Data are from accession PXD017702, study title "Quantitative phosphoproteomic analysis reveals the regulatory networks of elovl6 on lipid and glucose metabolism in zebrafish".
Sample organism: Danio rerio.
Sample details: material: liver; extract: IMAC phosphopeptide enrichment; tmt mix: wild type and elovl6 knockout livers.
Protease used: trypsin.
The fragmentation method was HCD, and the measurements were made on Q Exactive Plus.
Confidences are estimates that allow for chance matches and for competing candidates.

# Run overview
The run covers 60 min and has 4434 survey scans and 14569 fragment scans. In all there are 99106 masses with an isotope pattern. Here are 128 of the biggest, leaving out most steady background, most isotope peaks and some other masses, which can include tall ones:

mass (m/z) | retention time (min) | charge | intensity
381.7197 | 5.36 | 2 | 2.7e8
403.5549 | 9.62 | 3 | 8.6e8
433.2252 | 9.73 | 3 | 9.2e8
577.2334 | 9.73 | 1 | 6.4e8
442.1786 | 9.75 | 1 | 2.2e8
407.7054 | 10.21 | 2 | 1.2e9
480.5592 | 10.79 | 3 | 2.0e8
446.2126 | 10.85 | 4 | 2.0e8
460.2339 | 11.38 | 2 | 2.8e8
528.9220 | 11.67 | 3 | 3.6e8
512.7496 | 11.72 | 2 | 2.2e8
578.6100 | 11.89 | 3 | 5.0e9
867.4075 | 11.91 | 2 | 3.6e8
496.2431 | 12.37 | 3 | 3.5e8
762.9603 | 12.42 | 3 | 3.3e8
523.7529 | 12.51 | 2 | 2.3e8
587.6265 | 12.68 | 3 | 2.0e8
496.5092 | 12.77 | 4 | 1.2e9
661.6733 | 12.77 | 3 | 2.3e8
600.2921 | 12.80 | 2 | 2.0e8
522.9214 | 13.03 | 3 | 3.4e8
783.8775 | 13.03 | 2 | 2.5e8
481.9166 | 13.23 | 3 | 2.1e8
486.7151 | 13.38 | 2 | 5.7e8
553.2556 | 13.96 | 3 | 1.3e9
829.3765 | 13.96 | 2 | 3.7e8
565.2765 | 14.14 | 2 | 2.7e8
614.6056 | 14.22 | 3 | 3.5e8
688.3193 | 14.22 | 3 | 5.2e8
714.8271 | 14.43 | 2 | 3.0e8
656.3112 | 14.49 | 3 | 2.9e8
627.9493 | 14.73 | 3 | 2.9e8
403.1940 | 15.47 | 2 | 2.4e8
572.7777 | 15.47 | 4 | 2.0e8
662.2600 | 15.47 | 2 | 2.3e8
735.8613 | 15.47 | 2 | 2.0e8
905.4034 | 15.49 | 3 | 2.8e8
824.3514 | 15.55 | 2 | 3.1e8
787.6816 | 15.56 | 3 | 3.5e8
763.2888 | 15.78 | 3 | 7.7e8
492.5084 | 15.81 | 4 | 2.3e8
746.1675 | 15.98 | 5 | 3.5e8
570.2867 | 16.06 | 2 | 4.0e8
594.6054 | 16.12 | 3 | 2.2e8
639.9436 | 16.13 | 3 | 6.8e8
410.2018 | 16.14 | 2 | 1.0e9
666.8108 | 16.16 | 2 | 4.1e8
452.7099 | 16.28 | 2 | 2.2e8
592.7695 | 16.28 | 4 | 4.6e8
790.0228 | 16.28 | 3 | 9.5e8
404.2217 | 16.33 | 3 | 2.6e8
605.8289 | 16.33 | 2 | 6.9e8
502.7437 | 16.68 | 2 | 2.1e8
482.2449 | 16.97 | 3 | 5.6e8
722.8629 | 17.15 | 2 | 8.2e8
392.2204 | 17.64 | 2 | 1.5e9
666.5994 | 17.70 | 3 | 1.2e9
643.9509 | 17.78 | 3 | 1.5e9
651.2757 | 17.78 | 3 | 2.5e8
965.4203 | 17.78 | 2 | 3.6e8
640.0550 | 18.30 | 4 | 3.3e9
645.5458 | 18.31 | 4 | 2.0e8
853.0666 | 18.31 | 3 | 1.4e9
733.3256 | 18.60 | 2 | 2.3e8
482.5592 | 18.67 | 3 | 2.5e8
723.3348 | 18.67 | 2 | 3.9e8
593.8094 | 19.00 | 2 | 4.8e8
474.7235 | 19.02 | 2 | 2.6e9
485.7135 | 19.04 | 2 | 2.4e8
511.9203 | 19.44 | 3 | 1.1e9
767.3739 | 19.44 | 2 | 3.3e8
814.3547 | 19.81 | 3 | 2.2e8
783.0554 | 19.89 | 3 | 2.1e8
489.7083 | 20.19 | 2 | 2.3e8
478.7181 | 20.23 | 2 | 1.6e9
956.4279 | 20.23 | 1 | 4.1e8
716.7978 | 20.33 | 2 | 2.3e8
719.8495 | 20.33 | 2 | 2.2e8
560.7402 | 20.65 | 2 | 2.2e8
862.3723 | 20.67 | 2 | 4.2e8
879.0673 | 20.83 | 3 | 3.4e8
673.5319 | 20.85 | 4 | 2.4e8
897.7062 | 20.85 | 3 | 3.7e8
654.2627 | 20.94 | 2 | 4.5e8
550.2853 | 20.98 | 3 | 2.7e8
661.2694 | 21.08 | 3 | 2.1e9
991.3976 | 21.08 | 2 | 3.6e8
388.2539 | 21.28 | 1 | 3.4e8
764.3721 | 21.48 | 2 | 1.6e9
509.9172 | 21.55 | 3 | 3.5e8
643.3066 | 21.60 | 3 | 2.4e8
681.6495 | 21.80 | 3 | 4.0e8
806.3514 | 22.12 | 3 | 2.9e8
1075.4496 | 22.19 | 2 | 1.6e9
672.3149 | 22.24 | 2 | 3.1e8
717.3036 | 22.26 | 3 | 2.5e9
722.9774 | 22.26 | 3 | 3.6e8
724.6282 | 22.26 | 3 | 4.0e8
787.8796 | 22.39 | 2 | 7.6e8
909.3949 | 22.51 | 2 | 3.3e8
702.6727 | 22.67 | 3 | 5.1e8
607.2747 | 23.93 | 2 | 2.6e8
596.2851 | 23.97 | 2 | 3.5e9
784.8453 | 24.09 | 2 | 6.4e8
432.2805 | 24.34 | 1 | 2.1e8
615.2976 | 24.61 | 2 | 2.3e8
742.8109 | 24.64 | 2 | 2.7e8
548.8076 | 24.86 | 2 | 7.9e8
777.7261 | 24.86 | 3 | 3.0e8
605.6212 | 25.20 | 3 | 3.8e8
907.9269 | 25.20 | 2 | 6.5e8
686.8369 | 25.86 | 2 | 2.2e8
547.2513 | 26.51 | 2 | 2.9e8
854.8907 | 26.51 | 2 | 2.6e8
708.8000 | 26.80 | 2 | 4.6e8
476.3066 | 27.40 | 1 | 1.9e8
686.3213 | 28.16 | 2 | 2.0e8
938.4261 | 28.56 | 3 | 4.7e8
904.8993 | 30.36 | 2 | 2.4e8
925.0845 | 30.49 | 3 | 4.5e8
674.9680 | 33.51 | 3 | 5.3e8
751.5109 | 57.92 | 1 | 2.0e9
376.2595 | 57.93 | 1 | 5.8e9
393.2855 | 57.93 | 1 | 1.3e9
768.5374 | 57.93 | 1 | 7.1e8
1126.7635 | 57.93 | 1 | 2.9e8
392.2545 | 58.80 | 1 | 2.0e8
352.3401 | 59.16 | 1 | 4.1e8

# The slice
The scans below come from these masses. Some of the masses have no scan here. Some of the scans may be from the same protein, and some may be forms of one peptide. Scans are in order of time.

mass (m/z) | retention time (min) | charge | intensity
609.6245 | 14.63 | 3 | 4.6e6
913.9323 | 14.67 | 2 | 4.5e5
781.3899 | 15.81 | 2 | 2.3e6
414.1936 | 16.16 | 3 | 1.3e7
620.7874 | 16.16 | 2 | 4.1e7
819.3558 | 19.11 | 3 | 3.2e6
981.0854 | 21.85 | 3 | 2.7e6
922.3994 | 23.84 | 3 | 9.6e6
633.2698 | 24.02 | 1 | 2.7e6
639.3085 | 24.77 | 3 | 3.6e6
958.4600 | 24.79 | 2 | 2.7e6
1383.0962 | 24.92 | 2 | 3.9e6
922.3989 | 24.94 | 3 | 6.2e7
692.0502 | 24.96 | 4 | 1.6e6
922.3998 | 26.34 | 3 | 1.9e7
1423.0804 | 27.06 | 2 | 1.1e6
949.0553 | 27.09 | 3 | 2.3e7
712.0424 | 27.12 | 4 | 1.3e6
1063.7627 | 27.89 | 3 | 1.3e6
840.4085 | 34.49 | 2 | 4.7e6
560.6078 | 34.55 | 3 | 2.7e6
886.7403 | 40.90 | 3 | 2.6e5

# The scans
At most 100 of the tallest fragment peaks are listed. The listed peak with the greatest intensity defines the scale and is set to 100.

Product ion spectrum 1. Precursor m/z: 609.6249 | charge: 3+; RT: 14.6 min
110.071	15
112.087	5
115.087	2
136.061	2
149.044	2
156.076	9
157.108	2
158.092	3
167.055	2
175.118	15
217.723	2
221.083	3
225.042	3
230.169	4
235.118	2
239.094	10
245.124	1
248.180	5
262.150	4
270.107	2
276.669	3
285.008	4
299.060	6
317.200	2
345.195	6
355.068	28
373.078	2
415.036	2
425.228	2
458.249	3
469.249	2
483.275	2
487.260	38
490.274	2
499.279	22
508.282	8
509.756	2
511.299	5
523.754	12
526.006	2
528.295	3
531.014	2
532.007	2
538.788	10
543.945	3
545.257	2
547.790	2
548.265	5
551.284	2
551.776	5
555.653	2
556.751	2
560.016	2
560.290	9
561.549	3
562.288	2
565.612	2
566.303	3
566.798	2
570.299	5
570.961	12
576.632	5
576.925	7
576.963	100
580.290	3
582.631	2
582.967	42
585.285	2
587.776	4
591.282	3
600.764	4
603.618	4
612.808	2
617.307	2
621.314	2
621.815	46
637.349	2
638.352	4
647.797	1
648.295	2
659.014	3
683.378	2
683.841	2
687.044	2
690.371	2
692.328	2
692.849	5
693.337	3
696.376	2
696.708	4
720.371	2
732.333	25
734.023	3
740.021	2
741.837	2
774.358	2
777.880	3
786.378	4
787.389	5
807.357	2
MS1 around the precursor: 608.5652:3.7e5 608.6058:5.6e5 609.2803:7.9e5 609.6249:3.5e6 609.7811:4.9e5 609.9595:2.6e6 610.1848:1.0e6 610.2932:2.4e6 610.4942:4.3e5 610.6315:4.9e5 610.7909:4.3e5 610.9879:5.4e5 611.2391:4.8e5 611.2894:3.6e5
What each peak is:
112.087	immonium R-NH3
157.108	y(1)-H2O
158.092	y(1)-NH3
175.118	y(1)
230.169	whole tag
245.124	y(2)-NH3
262.150	y(2)
317.200	a(1)
345.195	b(1)
469.249	y(4)-H2O
487.260	y(4)
499.279	y(9)-H3PO4^2
523.754	b(8)^2
548.265	y(9)^2
570.299	y(5)-H3PO4
576.963	parent-H3PO4^3
603.618	parent-H2O^3
617.307	b(4)
621.815	b(10)-H3PO4^2
683.378	y(6)-H3PO4
692.849	y(13)-H3PO4^2
732.333	b(5)
741.837	y(13)^2
774.358	b(12)-H2O^2
777.880	b(13)-H3PO4^2
Shortlist:
  [+229.1629]-DQGSDTGRIT[+79.9663]PQSR (firm)

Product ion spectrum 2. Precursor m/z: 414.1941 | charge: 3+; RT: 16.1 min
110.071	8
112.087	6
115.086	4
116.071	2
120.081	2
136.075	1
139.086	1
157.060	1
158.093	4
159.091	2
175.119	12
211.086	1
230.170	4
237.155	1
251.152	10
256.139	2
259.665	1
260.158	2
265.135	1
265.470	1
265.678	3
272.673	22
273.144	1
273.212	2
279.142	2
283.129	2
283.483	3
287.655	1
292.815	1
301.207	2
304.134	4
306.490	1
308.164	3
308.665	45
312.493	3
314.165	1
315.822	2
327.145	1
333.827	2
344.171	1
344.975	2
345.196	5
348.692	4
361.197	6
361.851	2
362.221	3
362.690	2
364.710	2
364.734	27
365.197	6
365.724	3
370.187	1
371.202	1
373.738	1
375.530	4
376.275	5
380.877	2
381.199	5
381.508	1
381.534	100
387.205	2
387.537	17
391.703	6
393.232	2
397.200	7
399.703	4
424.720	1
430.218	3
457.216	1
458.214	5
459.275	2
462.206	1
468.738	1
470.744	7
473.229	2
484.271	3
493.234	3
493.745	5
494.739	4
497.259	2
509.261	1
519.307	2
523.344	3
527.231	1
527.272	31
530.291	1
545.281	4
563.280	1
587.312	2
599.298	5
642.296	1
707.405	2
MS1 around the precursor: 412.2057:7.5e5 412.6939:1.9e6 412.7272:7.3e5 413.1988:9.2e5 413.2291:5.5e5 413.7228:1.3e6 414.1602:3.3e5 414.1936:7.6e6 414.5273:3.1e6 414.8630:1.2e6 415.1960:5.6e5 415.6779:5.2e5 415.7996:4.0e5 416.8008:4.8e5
What each peak is:
112.087	immonium R-NH3
158.093	y(1)-NH3
159.091	immonium W
175.119	y(1)
230.170	whole tag
251.152	b(2)^2
308.665	b(3)^2
344.171	y(2)-NH3
345.196	b(1)
361.197	y(2)
381.534	parent-H3PO4^3
391.703	b(5)-H3PO4^2
399.703	y(6)-H3PO4^2
430.218	y(3)-H3PO4
484.271	b(2)-NH3
527.272	y(4)-H3PO4
599.298	b(3)-NH3
642.296	y(5)-H3PO4
Shortlist:
  [+229.1629]-DRDPS[+79.9663]WR (firm)

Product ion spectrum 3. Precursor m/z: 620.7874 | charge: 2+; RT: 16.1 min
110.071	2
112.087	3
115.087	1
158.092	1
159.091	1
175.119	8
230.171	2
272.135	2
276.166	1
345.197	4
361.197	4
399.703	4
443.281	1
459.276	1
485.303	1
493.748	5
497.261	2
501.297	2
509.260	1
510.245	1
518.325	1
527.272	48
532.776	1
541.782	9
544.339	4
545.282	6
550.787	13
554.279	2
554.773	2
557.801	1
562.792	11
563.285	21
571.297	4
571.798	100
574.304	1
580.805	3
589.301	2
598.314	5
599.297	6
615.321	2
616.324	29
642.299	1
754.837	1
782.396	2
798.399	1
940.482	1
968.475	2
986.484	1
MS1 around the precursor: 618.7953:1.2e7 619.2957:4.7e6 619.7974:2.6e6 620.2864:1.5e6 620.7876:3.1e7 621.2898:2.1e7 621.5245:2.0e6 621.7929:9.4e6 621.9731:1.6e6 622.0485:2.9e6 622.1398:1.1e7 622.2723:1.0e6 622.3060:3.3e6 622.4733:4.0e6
Same neutral mass as scan 2, at another charge and at about the same time. Recurring here: scan 2's b(1), y(1) and y(2).
What each peak is:
112.087	immonium R-NH3
158.092	y(1)-NH3
159.091	immonium W
175.119	y(1)
230.171	whole tag
272.135	int. RD
345.197	b(1)
361.197	y(2)
399.703	y(6)-H3PO4^2
501.297	b(2)
527.272	y(4)-H3PO4
571.798	parent-H3PO4^2
598.314	b(3)-H2O
599.297	b(3)-NH3
616.324	b(3)
642.299	y(5)-H3PO4
782.396	b(5)-H3PO4
798.399	y(6)-H3PO4
968.475	b(6)-H3PO4
Shortlist:
  [+229.1629]-DRDPS[+79.9663]WR (firm)

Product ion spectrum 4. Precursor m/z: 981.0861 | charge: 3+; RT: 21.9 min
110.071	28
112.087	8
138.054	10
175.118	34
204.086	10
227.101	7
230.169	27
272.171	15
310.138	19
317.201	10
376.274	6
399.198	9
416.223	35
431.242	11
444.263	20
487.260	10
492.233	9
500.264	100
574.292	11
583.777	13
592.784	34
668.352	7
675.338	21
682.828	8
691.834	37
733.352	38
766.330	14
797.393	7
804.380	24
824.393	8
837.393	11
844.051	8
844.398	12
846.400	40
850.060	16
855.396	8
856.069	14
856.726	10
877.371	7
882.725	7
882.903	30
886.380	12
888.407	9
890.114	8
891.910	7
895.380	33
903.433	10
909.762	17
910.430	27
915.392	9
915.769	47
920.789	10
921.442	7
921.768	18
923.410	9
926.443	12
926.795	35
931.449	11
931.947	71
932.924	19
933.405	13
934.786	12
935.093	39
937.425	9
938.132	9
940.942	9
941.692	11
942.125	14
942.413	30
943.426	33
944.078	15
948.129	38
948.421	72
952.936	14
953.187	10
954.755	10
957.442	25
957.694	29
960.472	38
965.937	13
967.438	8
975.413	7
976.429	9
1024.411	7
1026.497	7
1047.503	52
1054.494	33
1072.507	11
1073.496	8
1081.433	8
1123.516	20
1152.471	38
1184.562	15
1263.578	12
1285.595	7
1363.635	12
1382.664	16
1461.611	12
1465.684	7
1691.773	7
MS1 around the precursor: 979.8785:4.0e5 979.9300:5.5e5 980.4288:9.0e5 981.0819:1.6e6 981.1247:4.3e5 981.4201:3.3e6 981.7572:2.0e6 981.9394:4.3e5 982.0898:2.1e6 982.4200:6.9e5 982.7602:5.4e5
What each peak is:
110.071	immonium H
112.087	immonium R-NH3
175.118	y(1)
227.101	int. PE
230.169	whole tag
317.201	b(1)
399.198	y(4)-NH3
416.223	y(4)
431.242	b(2)
487.260	y(5)
500.264	b(3)-H3PO4
574.292	y(6)
583.777	y(12)-H2O^2
592.784	y(12)^2
668.352	b(5)-H3PO4
675.338	y(7)
682.828	y(14)-H2O^2
691.834	y(14)^2
733.352	y(15)-H3PO4^2
766.330	b(5)
797.393	b(6)-H3PO4
804.380	y(8)
846.400	y(17)-H3PO4^2
886.380	y(17)-H2O^2
910.430	y(19)-H3PO4^2
926.443	b(7)-H3PO4
948.421	parent-H3PO4^3
960.472	y(10)
975.413	parent-NH3^3
1024.411	b(7)
1047.503	y(11)
1054.494	b(9)-H3PO4
1081.433	b(8)
1123.516	y(23)-H3PO4^2
1152.471	b(9)
1184.562	y(12)
1285.595	y(13)
1382.664	y(14)
1461.611	b(12)-H3PO4
1465.684	y(15)-H3PO4
Shortlist:
  [+229.1629]-SNS[+79.9663]PAEEGAPET[+79.9663]PTHSGVETSAPSGR (firm)

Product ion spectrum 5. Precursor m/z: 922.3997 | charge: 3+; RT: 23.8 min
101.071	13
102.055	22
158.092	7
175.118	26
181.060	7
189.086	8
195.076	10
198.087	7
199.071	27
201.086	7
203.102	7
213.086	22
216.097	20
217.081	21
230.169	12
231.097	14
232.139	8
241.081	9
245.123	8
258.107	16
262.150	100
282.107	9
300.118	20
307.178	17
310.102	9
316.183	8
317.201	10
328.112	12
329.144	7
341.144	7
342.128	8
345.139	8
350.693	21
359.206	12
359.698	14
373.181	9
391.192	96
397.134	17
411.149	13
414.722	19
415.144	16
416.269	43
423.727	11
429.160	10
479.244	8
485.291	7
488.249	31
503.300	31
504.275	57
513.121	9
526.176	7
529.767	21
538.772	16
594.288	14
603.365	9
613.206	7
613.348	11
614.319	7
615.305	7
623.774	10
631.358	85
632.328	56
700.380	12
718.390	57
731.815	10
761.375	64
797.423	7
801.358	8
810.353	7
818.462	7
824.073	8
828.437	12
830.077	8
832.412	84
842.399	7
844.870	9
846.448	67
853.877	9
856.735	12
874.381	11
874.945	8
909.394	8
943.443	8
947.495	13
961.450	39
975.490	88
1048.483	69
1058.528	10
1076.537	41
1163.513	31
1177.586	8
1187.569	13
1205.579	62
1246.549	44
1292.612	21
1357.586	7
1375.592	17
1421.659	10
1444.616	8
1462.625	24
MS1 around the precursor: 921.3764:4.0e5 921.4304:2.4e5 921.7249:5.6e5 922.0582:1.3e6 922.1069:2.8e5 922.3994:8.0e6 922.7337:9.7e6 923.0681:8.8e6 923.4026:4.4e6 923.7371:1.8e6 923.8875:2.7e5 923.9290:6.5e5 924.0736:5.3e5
What each peak is:
101.071	immonium Q
102.055	immonium E
158.092	y(1)-NH3
175.118	y(1)
189.086	int. ES-CO
198.087	int. SQ-H2O
199.071	int. ES-H2O
201.086	int. EA
203.102	int. ET-CO
213.086	int. ET-H2O
216.097	int. SQ
217.081	int. ES
230.169	whole tag
231.097	int. ET
245.123	y(2)-NH3
258.107	int. QE
262.150	y(2)
317.201	b(1)
329.144	int. AEQ
345.139	int. SQE
373.181	y(3)-H2O
391.192	y(3)
416.269	b(2)
485.291	b(3)-H2O
503.300	b(3)
504.275	y(4)
513.121	int. SET[+79.9663]D
603.365	a(4)
613.348	b(4)-H2O
614.319	y(5)-H2O
615.305	y(5)-NH3
623.774	y(11)-H3PO4^2
631.358	b(4)
632.328	y(5)
700.380	b(5)-H2O
718.390	b(5)
731.815	y(13)-H3PO4^2
761.375	y(6)
828.437	b(6)-H2O
832.412	y(7)
846.448	b(6)
943.443	y(8)-H2O
947.495	a(7)
961.450	y(8)
975.490	b(7)
1048.483	y(9)
1058.528	b(8)-H2O
1076.537	b(8)
1163.513	y(10)
1177.586	a(9)
1187.569	b(9)-H2O
1205.579	b(9)
1246.549	y(11)-H3PO4
1292.612	b(10)
1375.592	y(12)-H3PO4
1421.659	b(11)
1462.625	y(13)-H3PO4
Shortlist:
  [+229.1629]-SVSQSQETESET[+79.9663]DSEAEQIESR (firm)

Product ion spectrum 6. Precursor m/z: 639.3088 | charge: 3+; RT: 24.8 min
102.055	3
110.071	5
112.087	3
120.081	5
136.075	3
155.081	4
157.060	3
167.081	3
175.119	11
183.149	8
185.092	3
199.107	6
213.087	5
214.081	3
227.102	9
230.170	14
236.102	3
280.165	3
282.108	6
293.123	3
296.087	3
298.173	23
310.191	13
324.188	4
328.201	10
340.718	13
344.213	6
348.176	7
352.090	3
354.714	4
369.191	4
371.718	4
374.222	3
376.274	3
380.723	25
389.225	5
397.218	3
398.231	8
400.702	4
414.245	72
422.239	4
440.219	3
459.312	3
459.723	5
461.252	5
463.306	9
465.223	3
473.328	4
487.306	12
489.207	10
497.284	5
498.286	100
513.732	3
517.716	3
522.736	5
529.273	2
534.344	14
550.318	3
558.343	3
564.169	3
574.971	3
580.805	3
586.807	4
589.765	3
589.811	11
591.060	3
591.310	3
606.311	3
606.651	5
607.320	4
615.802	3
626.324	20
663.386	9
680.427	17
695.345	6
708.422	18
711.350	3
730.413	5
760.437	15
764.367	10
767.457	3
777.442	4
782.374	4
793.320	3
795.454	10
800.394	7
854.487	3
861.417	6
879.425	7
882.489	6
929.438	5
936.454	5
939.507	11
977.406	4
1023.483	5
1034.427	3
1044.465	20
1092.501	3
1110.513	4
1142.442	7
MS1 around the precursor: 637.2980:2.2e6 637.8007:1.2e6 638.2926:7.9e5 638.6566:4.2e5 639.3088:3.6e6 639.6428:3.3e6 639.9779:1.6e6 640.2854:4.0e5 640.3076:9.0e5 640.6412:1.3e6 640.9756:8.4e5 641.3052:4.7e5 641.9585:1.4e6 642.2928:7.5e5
What each peak is:
112.087	immonium R-NH3
155.081	int. GP
167.081	int. PS-H2O
175.119	y(1)
185.092	int. PS
213.087	int. PD
230.170	whole tag
280.165	int. PIS-H2O
298.173	int. PIS
344.213	b(2)
348.176	y(7)-H3PO4^2
352.090	int. PSS[+79.9663]
397.218	y(4)-NH3
414.245	y(4)
440.219	y(9)-H3PO4^2
489.207	y(9)^2
498.286	b(4)
517.716	y(10)^2
529.273	y(5)
564.169	int. PSS[+79.9663]PD
606.651	parent-H3PO4^3
626.324	y(6)
680.427	a(6)
695.345	y(7)-H3PO4
708.422	b(6)
767.457	a(7)
777.442	b(7)-H2O
782.374	y(8)-H3PO4
793.320	y(7)
795.454	b(7)
854.487	a(8)
879.425	y(9)-H3PO4
882.489	b(8)
936.454	y(10)-H3PO4
939.507	b(9)
977.406	y(9)
1023.483	y(11)-H3PO4
1034.427	y(10)
1110.513	y(12)-H3PO4
Shortlist:
  [+229.1629]-GGPGPISSGPSS[+79.9663]PDPAAR (firm)

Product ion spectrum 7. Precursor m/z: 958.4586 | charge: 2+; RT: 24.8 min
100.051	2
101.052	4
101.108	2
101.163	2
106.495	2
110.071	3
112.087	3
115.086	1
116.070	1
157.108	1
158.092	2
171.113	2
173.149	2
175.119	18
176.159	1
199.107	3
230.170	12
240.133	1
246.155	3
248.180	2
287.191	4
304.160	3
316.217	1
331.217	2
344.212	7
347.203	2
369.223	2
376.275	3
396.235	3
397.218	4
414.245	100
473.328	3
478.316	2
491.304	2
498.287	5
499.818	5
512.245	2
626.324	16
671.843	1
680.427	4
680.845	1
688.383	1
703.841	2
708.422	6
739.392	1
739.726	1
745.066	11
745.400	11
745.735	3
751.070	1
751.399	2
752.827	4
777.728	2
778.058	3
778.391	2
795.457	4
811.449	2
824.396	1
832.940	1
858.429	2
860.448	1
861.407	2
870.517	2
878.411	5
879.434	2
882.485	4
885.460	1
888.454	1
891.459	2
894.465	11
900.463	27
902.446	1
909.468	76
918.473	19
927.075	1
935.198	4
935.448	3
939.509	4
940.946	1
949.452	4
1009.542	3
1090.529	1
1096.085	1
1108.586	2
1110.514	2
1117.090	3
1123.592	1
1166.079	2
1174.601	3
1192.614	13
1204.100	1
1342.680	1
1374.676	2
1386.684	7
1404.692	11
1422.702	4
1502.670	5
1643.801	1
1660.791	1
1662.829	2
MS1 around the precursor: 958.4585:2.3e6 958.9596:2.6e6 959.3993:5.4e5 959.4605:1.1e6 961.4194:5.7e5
Same neutral mass as scan 6, at another charge and at about the same time. The peaks in common include scan 6's b(4), b(6), b(7), b(8), b(9), y(1), y(4) and y(6).
What each peak is:
112.087	immonium R-NH3
157.108	y(1)-H2O
158.092	y(1)-NH3
175.119	y(1)
230.170	whole tag
240.133	int. PAA
246.155	y(2)
287.191	b(1)
316.217	a(2)
344.212	b(2)
396.235	y(4)-H2O
397.218	y(4)-NH3
414.245	y(4)
498.287	b(4)
512.245	y(5)-NH3
626.324	y(6)
680.427	a(6)
708.422	b(6)
795.457	b(7)
879.434	y(9)-H3PO4
882.485	b(8)
909.468	parent-H3PO4^2
939.509	b(9)
949.452	parent-H2O^2
1110.514	y(12)-H3PO4
1123.592	b(11)
1192.614	b(12)-H3PO4
1404.692	b(14)-H3PO4
1502.670	b(14)
Shortlist:
  [+229.1629]-GGPGPISSGPSS[+79.9663]PDPAAR (firm)

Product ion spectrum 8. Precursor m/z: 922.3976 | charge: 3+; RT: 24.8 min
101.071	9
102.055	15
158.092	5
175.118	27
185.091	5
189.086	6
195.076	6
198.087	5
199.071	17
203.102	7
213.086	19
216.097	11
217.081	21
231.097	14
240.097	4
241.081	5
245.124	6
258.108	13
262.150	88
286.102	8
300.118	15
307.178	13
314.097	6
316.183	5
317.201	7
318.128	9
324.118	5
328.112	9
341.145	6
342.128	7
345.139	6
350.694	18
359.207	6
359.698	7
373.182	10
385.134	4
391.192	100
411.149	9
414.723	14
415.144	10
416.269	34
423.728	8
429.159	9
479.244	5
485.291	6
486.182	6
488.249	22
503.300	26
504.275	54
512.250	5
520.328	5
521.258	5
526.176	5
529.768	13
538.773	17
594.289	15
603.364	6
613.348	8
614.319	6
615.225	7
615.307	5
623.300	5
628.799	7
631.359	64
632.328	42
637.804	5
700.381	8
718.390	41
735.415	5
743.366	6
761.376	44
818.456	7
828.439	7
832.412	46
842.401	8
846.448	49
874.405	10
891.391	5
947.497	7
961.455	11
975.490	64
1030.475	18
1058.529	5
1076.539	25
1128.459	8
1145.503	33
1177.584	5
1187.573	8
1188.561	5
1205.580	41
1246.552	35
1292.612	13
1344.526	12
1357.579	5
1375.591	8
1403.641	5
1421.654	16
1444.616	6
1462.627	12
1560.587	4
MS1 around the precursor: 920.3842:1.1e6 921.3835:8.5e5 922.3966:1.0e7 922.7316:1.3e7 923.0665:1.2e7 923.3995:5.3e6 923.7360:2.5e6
The same precursor as scan 5. A modification may sit on another residue here, which would move the fragments between the two sites. Shared peaks include scan 5's y(1), y(2), y(3), y(4), y(5), y(6), y(7) and y(8).
What each peak is:
101.071	immonium Q
102.055	immonium E
158.092	y(1)-NH3
175.118	y(1)
189.086	int. ES-CO
198.087	int. SQ-H2O
199.071	int. ES-H2O
203.102	int. ET-CO
213.086	int. ET-H2O
216.097	int. SQ
217.081	int. ES
231.097	int. ET
240.097	int. QE-H2O
245.124	y(2)-NH3
258.108	int. QE
262.150	y(2)
300.118	int. TES-H2O
317.201	b(1)
318.128	int. TES
345.139	int. SQE
373.182	y(3)-H2O
391.192	y(3)
416.269	b(2)
485.291	b(3)-H2O
503.300	b(3)
504.275	y(4)
603.364	a(4)
613.348	b(4)-H2O
614.319	y(5)-H2O
615.307	y(5)-NH3
631.359	b(4)
632.328	y(5)
700.381	b(5)-H2O
718.390	b(5)
743.366	y(6)-H2O
761.376	y(6)
818.456	a(6)
828.439	b(6)-H2O
832.412	y(7)
846.448	b(6)
947.497	a(7)
961.455	y(8)
975.490	b(7)
1030.475	y(9)-H3PO4
1058.529	b(8)-H2O
1076.539	b(8)
1128.459	y(9)
1145.503	y(10)-H3PO4
1177.584	a(9)
1187.573	b(9)-H2O
1188.561	b(9)-NH3
1205.580	b(9)
1246.552	y(11)-H3PO4
1292.612	b(10)
1344.526	y(11)
1375.591	y(12)-H3PO4
1403.641	b(11)-H2O
1421.654	b(11)
1462.627	y(13)-H3PO4
1560.587	y(13)
Shortlist:
  [+229.1629]-SVSQSQETESETDS[+79.9663]EAEQIESR (firm)

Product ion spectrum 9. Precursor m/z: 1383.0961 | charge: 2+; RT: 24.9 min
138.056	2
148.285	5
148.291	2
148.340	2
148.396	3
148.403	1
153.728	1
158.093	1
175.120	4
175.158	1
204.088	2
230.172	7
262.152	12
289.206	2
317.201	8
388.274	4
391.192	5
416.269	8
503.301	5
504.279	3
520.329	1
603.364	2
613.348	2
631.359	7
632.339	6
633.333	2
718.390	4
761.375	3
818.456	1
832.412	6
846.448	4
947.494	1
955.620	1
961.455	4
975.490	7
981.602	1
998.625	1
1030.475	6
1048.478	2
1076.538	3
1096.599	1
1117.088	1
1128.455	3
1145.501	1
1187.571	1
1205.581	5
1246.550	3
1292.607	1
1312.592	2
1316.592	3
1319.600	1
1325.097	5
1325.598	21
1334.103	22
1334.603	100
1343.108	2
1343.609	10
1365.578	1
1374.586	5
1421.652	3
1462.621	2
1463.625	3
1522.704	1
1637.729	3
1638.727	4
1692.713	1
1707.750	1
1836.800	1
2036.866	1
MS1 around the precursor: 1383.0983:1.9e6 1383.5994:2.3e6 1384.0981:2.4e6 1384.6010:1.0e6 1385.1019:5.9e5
Same neutral mass as scan 5, in a different charge state. A modification may sit on another residue here, which would move the fragments between the two sites. Recurring here: that scan's y(1), y(2), y(3), y(4), y(5), y(6), y(7) and y(8).
What each peak is:
158.093	y(1)-NH3
175.120	y(1)
230.172	whole tag
262.152	y(2)
289.206	a(1)
317.201	b(1)
388.274	a(2)
391.192	y(3)
416.269	b(2)
503.301	b(3)
504.279	y(4)
603.364	a(4)
613.348	b(4)-H2O
631.359	b(4)
632.339	y(5)
718.390	b(5)
761.375	y(6)
818.456	a(6)
832.412	y(7)
846.448	b(6)
947.494	a(7)
961.455	y(8)
975.490	b(7)
1030.475	y(9)-H3PO4
1076.538	b(8)
1128.455	y(9)
1145.501	y(10)-H3PO4
1187.571	b(9)-H2O
1205.581	b(9)
1246.550	y(11)-H3PO4
1292.607	b(10)
1334.103	parent-H3PO4^2
1374.586	parent-NH3^2
1421.652	b(11)
1462.621	y(13)-H3PO4
1463.625	y(13)-H3PO4 M+1
1522.704	b(12)
1637.729	b(13)
1638.727	b(13) M+1
1692.713	y(15)-H3PO4
Shortlist:
  [+229.1629]-SVSQSQETESETDS[+79.9663]EAEQIESR (firm)

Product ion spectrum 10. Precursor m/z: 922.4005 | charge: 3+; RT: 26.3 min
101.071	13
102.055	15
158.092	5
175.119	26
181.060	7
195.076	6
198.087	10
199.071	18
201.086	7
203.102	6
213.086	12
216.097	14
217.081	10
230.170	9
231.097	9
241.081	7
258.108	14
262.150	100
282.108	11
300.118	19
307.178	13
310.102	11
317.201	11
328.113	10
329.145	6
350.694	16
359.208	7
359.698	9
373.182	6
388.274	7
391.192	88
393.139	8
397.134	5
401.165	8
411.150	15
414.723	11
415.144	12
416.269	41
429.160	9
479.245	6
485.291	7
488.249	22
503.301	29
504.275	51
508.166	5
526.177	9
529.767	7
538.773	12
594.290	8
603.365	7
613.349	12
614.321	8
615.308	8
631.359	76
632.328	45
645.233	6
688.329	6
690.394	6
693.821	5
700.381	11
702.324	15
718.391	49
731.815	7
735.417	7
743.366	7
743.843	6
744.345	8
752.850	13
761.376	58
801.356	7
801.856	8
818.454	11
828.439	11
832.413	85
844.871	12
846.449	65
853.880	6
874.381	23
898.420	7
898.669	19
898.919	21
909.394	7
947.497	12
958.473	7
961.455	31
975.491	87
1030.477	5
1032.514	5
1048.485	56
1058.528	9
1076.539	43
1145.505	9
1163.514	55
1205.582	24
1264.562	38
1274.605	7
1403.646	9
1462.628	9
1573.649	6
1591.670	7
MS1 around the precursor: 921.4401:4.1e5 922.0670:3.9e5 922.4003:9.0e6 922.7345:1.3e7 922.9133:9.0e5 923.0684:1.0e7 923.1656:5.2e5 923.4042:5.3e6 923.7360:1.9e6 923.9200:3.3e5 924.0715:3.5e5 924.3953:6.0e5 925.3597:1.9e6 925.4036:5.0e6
Same neutral mass as scan 9, at another charge. A modification may sit on another residue here, which would move the fragments between the two sites. Shared peaks include scan 9's y(1), y(2), y(3), y(4), y(5), y(6), y(7) and y(8).
What each peak is:
101.071	immonium Q
102.055	immonium E
158.092	y(1)-NH3
175.119	y(1)
198.087	int. SQ-H2O
199.071	int. TD-H2O
201.086	int. EA
203.102	int. ET-CO
213.086	int. ET-H2O
216.097	int. SQ
217.081	int. TD
230.170	whole tag
231.097	int. ET
258.108	int. QE
262.150	y(2)
317.201	b(1)
329.145	int. AEQ
373.182	y(3)-H2O
388.274	a(2)
391.192	y(3)
416.269	b(2)
485.291	b(3)-H2O
503.301	b(3)
504.275	y(4)
603.365	a(4)
613.349	b(4)-H2O
614.321	y(5)-H2O
615.308	y(5)-NH3
631.359	b(4)
632.328	y(5)
690.394	a(5)
700.381	b(5)-H2O
718.391	b(5)
731.815	y(13)-H3PO4^2
743.366	y(6)-H2O
744.345	y(6)-NH3
761.376	y(6)
818.454	a(6)
828.439	b(6)-H2O
832.413	y(7)
846.449	b(6)
947.497	a(7)
958.473	b(7)-NH3
961.455	y(8)
975.491	b(7)
1030.477	y(9)-H2O
1048.485	y(9)
1058.528	b(8)-H2O
1076.539	b(8)
1145.505	y(10)-H2O
1163.514	y(10)
1205.582	b(9)
1264.562	y(11)
1274.605	b(10)-H3PO4
1403.646	b(11)-H3PO4
1462.628	y(13)-H3PO4
1591.670	y(14)-H3PO4
Shortlist:
  [+229.1629]-SVSQSQETES[+79.9663]ETDSEAEQIESR (firm)

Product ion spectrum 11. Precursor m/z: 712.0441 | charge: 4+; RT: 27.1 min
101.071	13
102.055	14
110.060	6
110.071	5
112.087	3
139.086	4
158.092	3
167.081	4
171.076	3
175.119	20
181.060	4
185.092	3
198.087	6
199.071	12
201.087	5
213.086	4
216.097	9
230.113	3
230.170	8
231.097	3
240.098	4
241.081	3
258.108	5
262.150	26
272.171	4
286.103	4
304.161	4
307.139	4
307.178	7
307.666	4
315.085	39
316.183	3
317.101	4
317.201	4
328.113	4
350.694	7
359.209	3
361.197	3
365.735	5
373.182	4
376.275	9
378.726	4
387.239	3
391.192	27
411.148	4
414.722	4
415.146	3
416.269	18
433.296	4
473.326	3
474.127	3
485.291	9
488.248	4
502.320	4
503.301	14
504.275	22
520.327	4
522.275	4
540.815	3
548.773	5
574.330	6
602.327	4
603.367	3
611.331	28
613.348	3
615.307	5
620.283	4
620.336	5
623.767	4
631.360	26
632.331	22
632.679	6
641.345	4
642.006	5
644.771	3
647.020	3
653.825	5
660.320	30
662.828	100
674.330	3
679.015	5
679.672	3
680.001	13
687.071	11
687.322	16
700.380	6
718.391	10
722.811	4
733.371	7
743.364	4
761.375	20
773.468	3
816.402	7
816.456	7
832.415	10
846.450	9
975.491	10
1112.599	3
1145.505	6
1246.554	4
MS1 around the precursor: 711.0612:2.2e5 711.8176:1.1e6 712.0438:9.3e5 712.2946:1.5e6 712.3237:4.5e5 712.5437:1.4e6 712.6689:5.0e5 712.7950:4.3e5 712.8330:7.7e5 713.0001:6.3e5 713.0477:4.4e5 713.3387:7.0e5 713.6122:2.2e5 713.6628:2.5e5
Relative to scan 10, this peptide measures about 79.97 Da heavier. Shared peaks include scan 10's b(7), y(1), y(2), y(3), y(4), y(5), y(6) and y(7).
What each peak is:
101.071	immonium Q
102.055	immonium E
112.087	immonium R-NH3
158.092	y(1)-NH3
175.119	y(1)
230.170	whole tag
262.150	y(2)
307.666	y(5)-H2O^2
317.201	b(1)
373.182	y(3)-H2O
391.192	y(3)
416.269	b(2)
485.291	b(3)-H2O
503.301	b(3)
504.275	y(4)
603.367	a(4)
613.348	b(4)-H2O
615.307	y(5)-NH3
631.360	b(4)
632.331	y(5)
700.380	b(5)-H2O
718.391	b(5)
743.364	y(6)-H2O
761.375	y(6)
832.415	y(7)
846.450	b(6)
975.491	b(7)
1145.505	y(10)-H3PO4
1246.554	y(11)-H3PO4
Shortlist:
  [+229.1629]-SVSQSQETES[+79.9663]ETDS[+79.9663]EAEQIESR (fair)
  [+229.1629]-SVSQSQET[+79.9663]ESETDS[+79.9663]EAEQIESR (speculative)
  [+229.1629]-SVSQSQETES[+79.9663]ET[+79.9663]DSEAEQIESR (speculative)

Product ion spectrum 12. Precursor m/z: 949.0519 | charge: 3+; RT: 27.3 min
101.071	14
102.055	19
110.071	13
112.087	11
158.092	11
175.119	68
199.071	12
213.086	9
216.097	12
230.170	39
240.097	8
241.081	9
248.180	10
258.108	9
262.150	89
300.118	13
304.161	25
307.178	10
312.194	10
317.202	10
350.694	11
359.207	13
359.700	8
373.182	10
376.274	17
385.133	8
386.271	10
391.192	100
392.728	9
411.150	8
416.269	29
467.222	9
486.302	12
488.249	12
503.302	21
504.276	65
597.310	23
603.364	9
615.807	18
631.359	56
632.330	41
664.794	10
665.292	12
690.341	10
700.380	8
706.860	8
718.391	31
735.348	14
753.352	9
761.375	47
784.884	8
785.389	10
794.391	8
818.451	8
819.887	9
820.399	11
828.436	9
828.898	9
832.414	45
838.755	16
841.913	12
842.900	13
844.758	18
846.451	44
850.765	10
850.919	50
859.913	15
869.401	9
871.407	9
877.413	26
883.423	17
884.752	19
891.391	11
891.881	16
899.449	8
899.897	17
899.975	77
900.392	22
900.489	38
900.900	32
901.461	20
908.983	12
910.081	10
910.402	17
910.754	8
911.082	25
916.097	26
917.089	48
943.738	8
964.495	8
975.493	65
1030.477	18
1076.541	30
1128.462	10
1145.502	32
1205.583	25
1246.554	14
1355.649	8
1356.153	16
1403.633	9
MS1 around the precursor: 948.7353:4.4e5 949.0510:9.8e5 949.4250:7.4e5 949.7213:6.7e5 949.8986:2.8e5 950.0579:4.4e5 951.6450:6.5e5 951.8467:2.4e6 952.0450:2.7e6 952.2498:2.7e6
Compared with scan 10, the neutral mass is about 79.95 Da heavier. Shared peaks include scan 10's b(9), y(1), y(2), y(3), y(4), y(5), y(6) and y(7). Shifted by that mass: that scan's y(9) to 1128.462.
What each peak is:
101.071	immonium Q
102.055	immonium E
112.087	immonium R-NH3
158.092	y(1)-NH3
175.119	y(1)
216.097	int. SQ
230.170	whole tag
240.097	int. QE-H2O
258.108	int. QE
262.150	y(2)
317.202	b(1)
373.182	y(3)-H2O
391.192	y(3)
416.269	b(2)
503.302	b(3)
504.276	y(4)
603.364	a(4)
631.359	b(4)
632.330	y(5)
700.380	b(5)-H2O
718.391	b(5)
761.375	y(6)
818.451	a(6)
828.436	b(6)-H2O
832.414	y(7)
846.451	b(6)
975.493	b(7)
1030.477	y(9)-H3PO4
1076.541	b(8)
1128.462	y(9)
1145.502	y(10)-H3PO4
1205.583	b(9)
1246.554	y(11)-H3PO4
1403.633	b(11)-H3PO4
Shortlist:
  [+229.1629]-SVSQSQETES[+79.9663]ETDS[+79.9663]EAEQIESR (good)

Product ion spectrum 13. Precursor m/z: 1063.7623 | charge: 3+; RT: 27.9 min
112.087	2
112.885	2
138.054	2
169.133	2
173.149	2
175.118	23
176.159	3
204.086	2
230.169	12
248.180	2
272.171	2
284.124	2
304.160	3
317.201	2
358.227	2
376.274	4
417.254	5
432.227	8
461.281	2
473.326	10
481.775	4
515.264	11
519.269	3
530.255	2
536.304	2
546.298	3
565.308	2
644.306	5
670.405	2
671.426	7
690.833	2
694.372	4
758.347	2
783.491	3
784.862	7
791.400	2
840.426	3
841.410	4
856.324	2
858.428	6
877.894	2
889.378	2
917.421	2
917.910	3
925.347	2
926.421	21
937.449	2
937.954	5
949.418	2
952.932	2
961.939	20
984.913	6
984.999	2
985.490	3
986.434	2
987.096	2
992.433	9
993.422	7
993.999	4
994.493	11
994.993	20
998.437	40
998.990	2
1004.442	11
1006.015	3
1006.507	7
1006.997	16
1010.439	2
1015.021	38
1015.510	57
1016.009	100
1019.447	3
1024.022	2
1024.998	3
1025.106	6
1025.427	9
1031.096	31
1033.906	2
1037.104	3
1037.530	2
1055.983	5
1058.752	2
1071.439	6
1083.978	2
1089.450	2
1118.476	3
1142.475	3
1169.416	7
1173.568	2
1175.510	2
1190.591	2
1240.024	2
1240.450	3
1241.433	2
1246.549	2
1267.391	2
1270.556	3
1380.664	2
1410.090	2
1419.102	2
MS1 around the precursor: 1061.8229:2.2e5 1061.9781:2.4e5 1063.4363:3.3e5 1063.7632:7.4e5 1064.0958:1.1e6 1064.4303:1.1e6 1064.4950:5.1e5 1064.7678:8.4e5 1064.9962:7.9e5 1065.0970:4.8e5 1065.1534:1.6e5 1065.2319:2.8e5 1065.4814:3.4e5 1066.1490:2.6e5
What each peak is:
112.087	immonium R-NH3
175.118	y(1)
230.169	whole tag
284.124	int. DAP
317.201	b(1)
417.254	y(5)^2
432.227	b(2)
481.775	y(6)^2
515.264	b(3)-H3PO4
546.298	y(7)^2
644.306	b(4)-H3PO4
690.833	y(9)^2
758.347	b(5)-H3PO4
784.862	y(11)^2
856.324	b(5)
877.894	y(13)^2
917.421	y(14)-H2O^2
917.910	y(14)-NH3^2
925.347	b(6)-H3PO4
926.421	y(14)^2
952.932	y(15)-H2O^2
961.939	y(15)^2
1010.439	y(16)-H2O^2
1019.447	y(16)^2
1031.096	parent-H3PO4^3
1083.978	y(17)^2
1118.476	y(18)-H3PO4^2
1169.416	b(8)-H3PO4
1175.510	y(19)-H3PO4^2
1240.024	y(20)-H3PO4^2
1240.450	b(9)-H3PO4
1267.391	b(8)
1380.664	y(9)
Shortlist:
  [+229.1629]-SDT[+79.9663]ENS[+79.9663]EDAPGEGMC[+57.0215]EEESVK[+229.1629]DR (firm)

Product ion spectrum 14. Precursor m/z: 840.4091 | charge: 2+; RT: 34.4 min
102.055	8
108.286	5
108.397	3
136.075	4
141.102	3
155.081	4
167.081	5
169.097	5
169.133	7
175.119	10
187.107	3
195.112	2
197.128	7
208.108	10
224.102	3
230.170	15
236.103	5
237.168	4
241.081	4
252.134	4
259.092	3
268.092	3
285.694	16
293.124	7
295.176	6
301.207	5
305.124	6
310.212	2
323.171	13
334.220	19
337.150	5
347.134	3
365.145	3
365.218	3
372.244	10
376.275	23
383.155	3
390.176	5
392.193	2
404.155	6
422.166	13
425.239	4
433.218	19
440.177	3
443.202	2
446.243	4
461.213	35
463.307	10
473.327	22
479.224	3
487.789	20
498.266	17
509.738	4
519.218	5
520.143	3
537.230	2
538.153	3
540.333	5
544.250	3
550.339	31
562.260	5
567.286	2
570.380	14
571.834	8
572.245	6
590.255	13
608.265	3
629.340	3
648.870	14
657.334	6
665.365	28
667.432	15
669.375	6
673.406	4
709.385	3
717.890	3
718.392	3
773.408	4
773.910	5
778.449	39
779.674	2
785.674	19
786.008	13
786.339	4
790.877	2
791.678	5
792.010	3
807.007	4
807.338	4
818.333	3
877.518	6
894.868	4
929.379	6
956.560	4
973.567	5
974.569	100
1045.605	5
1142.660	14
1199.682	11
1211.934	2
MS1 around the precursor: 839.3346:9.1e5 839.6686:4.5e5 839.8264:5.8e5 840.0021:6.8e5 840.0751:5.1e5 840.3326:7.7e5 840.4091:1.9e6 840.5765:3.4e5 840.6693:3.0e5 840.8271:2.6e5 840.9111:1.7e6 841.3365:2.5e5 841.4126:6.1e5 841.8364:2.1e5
What each peak is:
102.055	a(1)
230.170	whole tag
252.134	int. PGP
310.212	int. PVL
323.171	int. PGPA
365.218	int. PAPV
376.275	y(1)
383.155	b(4)-H3PO4
425.239	int. PVLD
440.177	b(5)-H3PO4
463.307	y(2)
487.789	y(7)^2
520.143	b(5)-H2O
537.230	b(6)-H3PO4
538.153	b(5)
550.339	y(3)
571.834	y(9)^2
608.265	b(7)-H3PO4
648.870	y(11)^2
665.365	y(4)
778.449	y(5)
877.518	y(6)
956.560	y(7)-H2O
974.569	y(7)
1045.605	y(8)
1142.660	y(9)
1199.682	y(10)
Shortlist:
  [+42.0106]-SSS[+79.9663]PGPAPVLDSSK[+229.1629] (fair)
  [+42.0106]-SS[+79.9663]SPGPAPVLDSSK[+229.1629] (speculative)
  [+42.0106]-S[+79.9663]SSPGPAPVLDSSK[+229.1629] (speculative)

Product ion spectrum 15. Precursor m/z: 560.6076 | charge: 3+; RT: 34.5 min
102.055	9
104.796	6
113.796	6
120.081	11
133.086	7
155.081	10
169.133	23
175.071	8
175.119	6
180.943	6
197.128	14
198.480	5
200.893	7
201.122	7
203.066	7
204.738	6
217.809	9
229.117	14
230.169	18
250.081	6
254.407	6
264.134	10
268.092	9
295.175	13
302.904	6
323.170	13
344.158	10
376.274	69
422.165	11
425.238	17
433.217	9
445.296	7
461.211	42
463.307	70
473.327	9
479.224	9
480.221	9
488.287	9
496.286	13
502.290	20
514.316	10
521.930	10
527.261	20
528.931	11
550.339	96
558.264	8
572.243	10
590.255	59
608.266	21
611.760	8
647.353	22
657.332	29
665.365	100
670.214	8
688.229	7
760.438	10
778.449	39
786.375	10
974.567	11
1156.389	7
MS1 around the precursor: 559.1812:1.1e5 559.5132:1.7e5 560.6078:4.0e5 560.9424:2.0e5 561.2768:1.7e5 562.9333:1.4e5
What each peak is:
102.055	a(1)
155.081	int. PG
169.133	int. PV-CO
175.071	int. SS
197.128	int. PV
201.122	int. LD-CO
203.066	int. DS
229.117	int. LD
230.169	whole tag
323.170	int. PGPA
376.274	y(1)
425.238	int. PVLD
445.296	y(2)-H2O
463.307	y(2)
550.339	y(3)
608.266	b(7)-H3PO4
647.353	y(4)-H2O
665.365	y(4)
688.229	b(7)-H2O
760.438	y(5)-H2O
778.449	y(5)
974.567	y(7)
Shortlist:
  [+42.0106]-SSS[+79.9663]PGPAPVLDSSK[+229.1629] (fair)
  [+42.0106]-S[+79.9663]SSPGPAPVLDSSK[+229.1629] (speculative)
  [+42.0106]-SS[+79.9663]SPGPAPVLDSSK[+229.1629] (speculative)

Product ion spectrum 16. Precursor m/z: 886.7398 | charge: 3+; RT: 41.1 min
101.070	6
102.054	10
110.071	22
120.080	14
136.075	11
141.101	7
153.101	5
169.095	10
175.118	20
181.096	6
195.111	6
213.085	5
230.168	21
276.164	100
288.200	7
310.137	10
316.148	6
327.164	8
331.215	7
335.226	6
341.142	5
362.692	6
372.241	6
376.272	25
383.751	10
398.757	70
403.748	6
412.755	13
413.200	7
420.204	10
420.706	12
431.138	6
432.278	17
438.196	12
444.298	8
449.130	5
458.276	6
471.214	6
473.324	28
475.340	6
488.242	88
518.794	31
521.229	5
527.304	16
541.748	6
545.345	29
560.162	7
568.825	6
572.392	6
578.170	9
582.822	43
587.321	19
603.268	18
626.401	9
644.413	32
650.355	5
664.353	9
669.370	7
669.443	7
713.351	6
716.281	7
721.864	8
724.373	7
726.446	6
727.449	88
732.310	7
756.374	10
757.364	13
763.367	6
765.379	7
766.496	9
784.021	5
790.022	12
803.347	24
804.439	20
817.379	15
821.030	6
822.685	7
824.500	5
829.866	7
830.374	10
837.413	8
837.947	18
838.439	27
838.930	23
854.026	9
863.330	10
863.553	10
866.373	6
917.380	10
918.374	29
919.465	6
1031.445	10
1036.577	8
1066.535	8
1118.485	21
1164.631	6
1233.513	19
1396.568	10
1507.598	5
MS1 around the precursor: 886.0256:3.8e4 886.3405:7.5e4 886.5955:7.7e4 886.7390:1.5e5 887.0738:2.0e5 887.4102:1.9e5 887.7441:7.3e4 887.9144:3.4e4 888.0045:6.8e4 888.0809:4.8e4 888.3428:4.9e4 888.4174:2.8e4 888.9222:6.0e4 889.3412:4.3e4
What each peak is:
101.070	immonium Q
102.054	immonium E
136.075	immonium Y
175.118	y(1)
230.168	whole tag
276.164	y(2)
310.137	int. PPD
316.148	int. DSL
331.215	b(1)
341.142	int. PDQ
431.138	int. DAED
438.196	int. PPDQ
444.298	b(2)
471.214	y(4)-NH3
488.242	y(4)
545.345	b(3)
603.268	y(5)
626.401	b(4)-H2O
644.413	b(4)
716.281	int. PPDQYD
727.449	b(5)-H3PO4
732.310	y(6)
803.347	y(7)
824.500	b(6)-H3PO4
917.380	y(16)^2
918.374	y(8)
1036.577	b(8)-H3PO4
1118.485	y(10)
1164.631	b(9)-H3PO4
1233.513	y(11)
1396.568	y(12)
1507.598	y(13)-NH3
Shortlist:
  [+229.1629]-TITVT[+79.9663]PPDQYDSLDAEDPDTR (firm)

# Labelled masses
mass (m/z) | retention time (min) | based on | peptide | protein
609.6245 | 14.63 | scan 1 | [+229.1629]-DQGSDTGRIT[+79.9663]PQSR | sorbs2a
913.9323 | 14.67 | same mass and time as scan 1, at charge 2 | [+229.1629]-DQGSDTGRIT[+79.9663]PQSR | sorbs2a
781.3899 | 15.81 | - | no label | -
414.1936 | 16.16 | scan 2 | [+229.1629]-DRDPS[+79.9663]WR | eif4bb
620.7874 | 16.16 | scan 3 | [+229.1629]-DRDPS[+79.9663]WR | eif4bb
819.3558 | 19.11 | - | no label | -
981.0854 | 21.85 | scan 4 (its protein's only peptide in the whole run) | [+229.1629]-SNS[+79.9663]PAEEGAPET[+79.9663]PTHSGVETSAPSGR | cicb (rests on one peptide)
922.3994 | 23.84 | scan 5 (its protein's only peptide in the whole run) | [+229.1629]-SVSQSQETESET[+79.9663]DSEAEQIESR | plin2 (rests on one peptide)
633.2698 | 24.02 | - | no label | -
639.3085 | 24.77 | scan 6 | [+229.1629]-GGPGPISSGPSS[+79.9663]PDPAAR | sorbs2a
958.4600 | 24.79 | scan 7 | [+229.1629]-GGPGPISSGPSS[+79.9663]PDPAAR | sorbs2a
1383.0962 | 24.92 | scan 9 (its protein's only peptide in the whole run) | [+229.1629]-SVSQSQETESETDS[+79.9663]EAEQIESR | plin2 (rests on one peptide)
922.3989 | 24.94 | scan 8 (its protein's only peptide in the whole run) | [+229.1629]-SVSQSQETESETDS[+79.9663]EAEQIESR | plin2 (rests on one peptide)
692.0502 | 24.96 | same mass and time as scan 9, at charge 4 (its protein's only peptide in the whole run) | [+229.1629]-SVSQSQETESETDS[+79.9663]EAEQIESR | plin2 (rests on one peptide)
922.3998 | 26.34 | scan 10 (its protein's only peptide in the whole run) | [+229.1629]-SVSQSQETES[+79.9663]ETDSEAEQIESR | plin2 (rests on one peptide)
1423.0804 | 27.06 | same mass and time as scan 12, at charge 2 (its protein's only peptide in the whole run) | [+229.1629]-SVSQSQETES[+79.9663]ETDS[+79.9663]EAEQIESR | plin2 (rests on one peptide)
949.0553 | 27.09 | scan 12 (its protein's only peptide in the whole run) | [+229.1629]-SVSQSQETES[+79.9663]ETDS[+79.9663]EAEQIESR | plin2 (rests on one peptide)
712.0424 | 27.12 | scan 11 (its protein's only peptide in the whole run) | [+229.1629]-SVSQSQETES[+79.9663]ETDS[+79.9663]EAEQIESR (site uncertain) | plin2 (rests on one peptide)
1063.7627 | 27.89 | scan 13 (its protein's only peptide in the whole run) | [+229.1629]-SDT[+79.9663]ENS[+79.9663]EDAPGEGMC[+57.0215]EEESVK[+229.1629]DR | fto (rests on one peptide)
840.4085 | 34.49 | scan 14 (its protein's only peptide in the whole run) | [+42.0106]-SSS[+79.9663]PGPAPVLDSSK[+229.1629] (site uncertain) | esr2b (rests on one peptide)
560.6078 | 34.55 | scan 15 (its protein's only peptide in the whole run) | [+42.0106]-SSS[+79.9663]PGPAPVLDSSK[+229.1629] (site uncertain) | esr2b (rests on one peptide)
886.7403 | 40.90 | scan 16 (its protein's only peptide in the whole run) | [+229.1629]-TITVT[+79.9663]PPDQYDSLDAEDPDTR | akt2 (rests on one peptide)

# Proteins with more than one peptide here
- Scans 1, 6 and 7: 2 peptides of Uncharacterized protein sorbs2a isoform X1 (sorbs2a, A0AC58JH84). These scans cover residues 287-304 and 1333-1346 of its 2130 residues.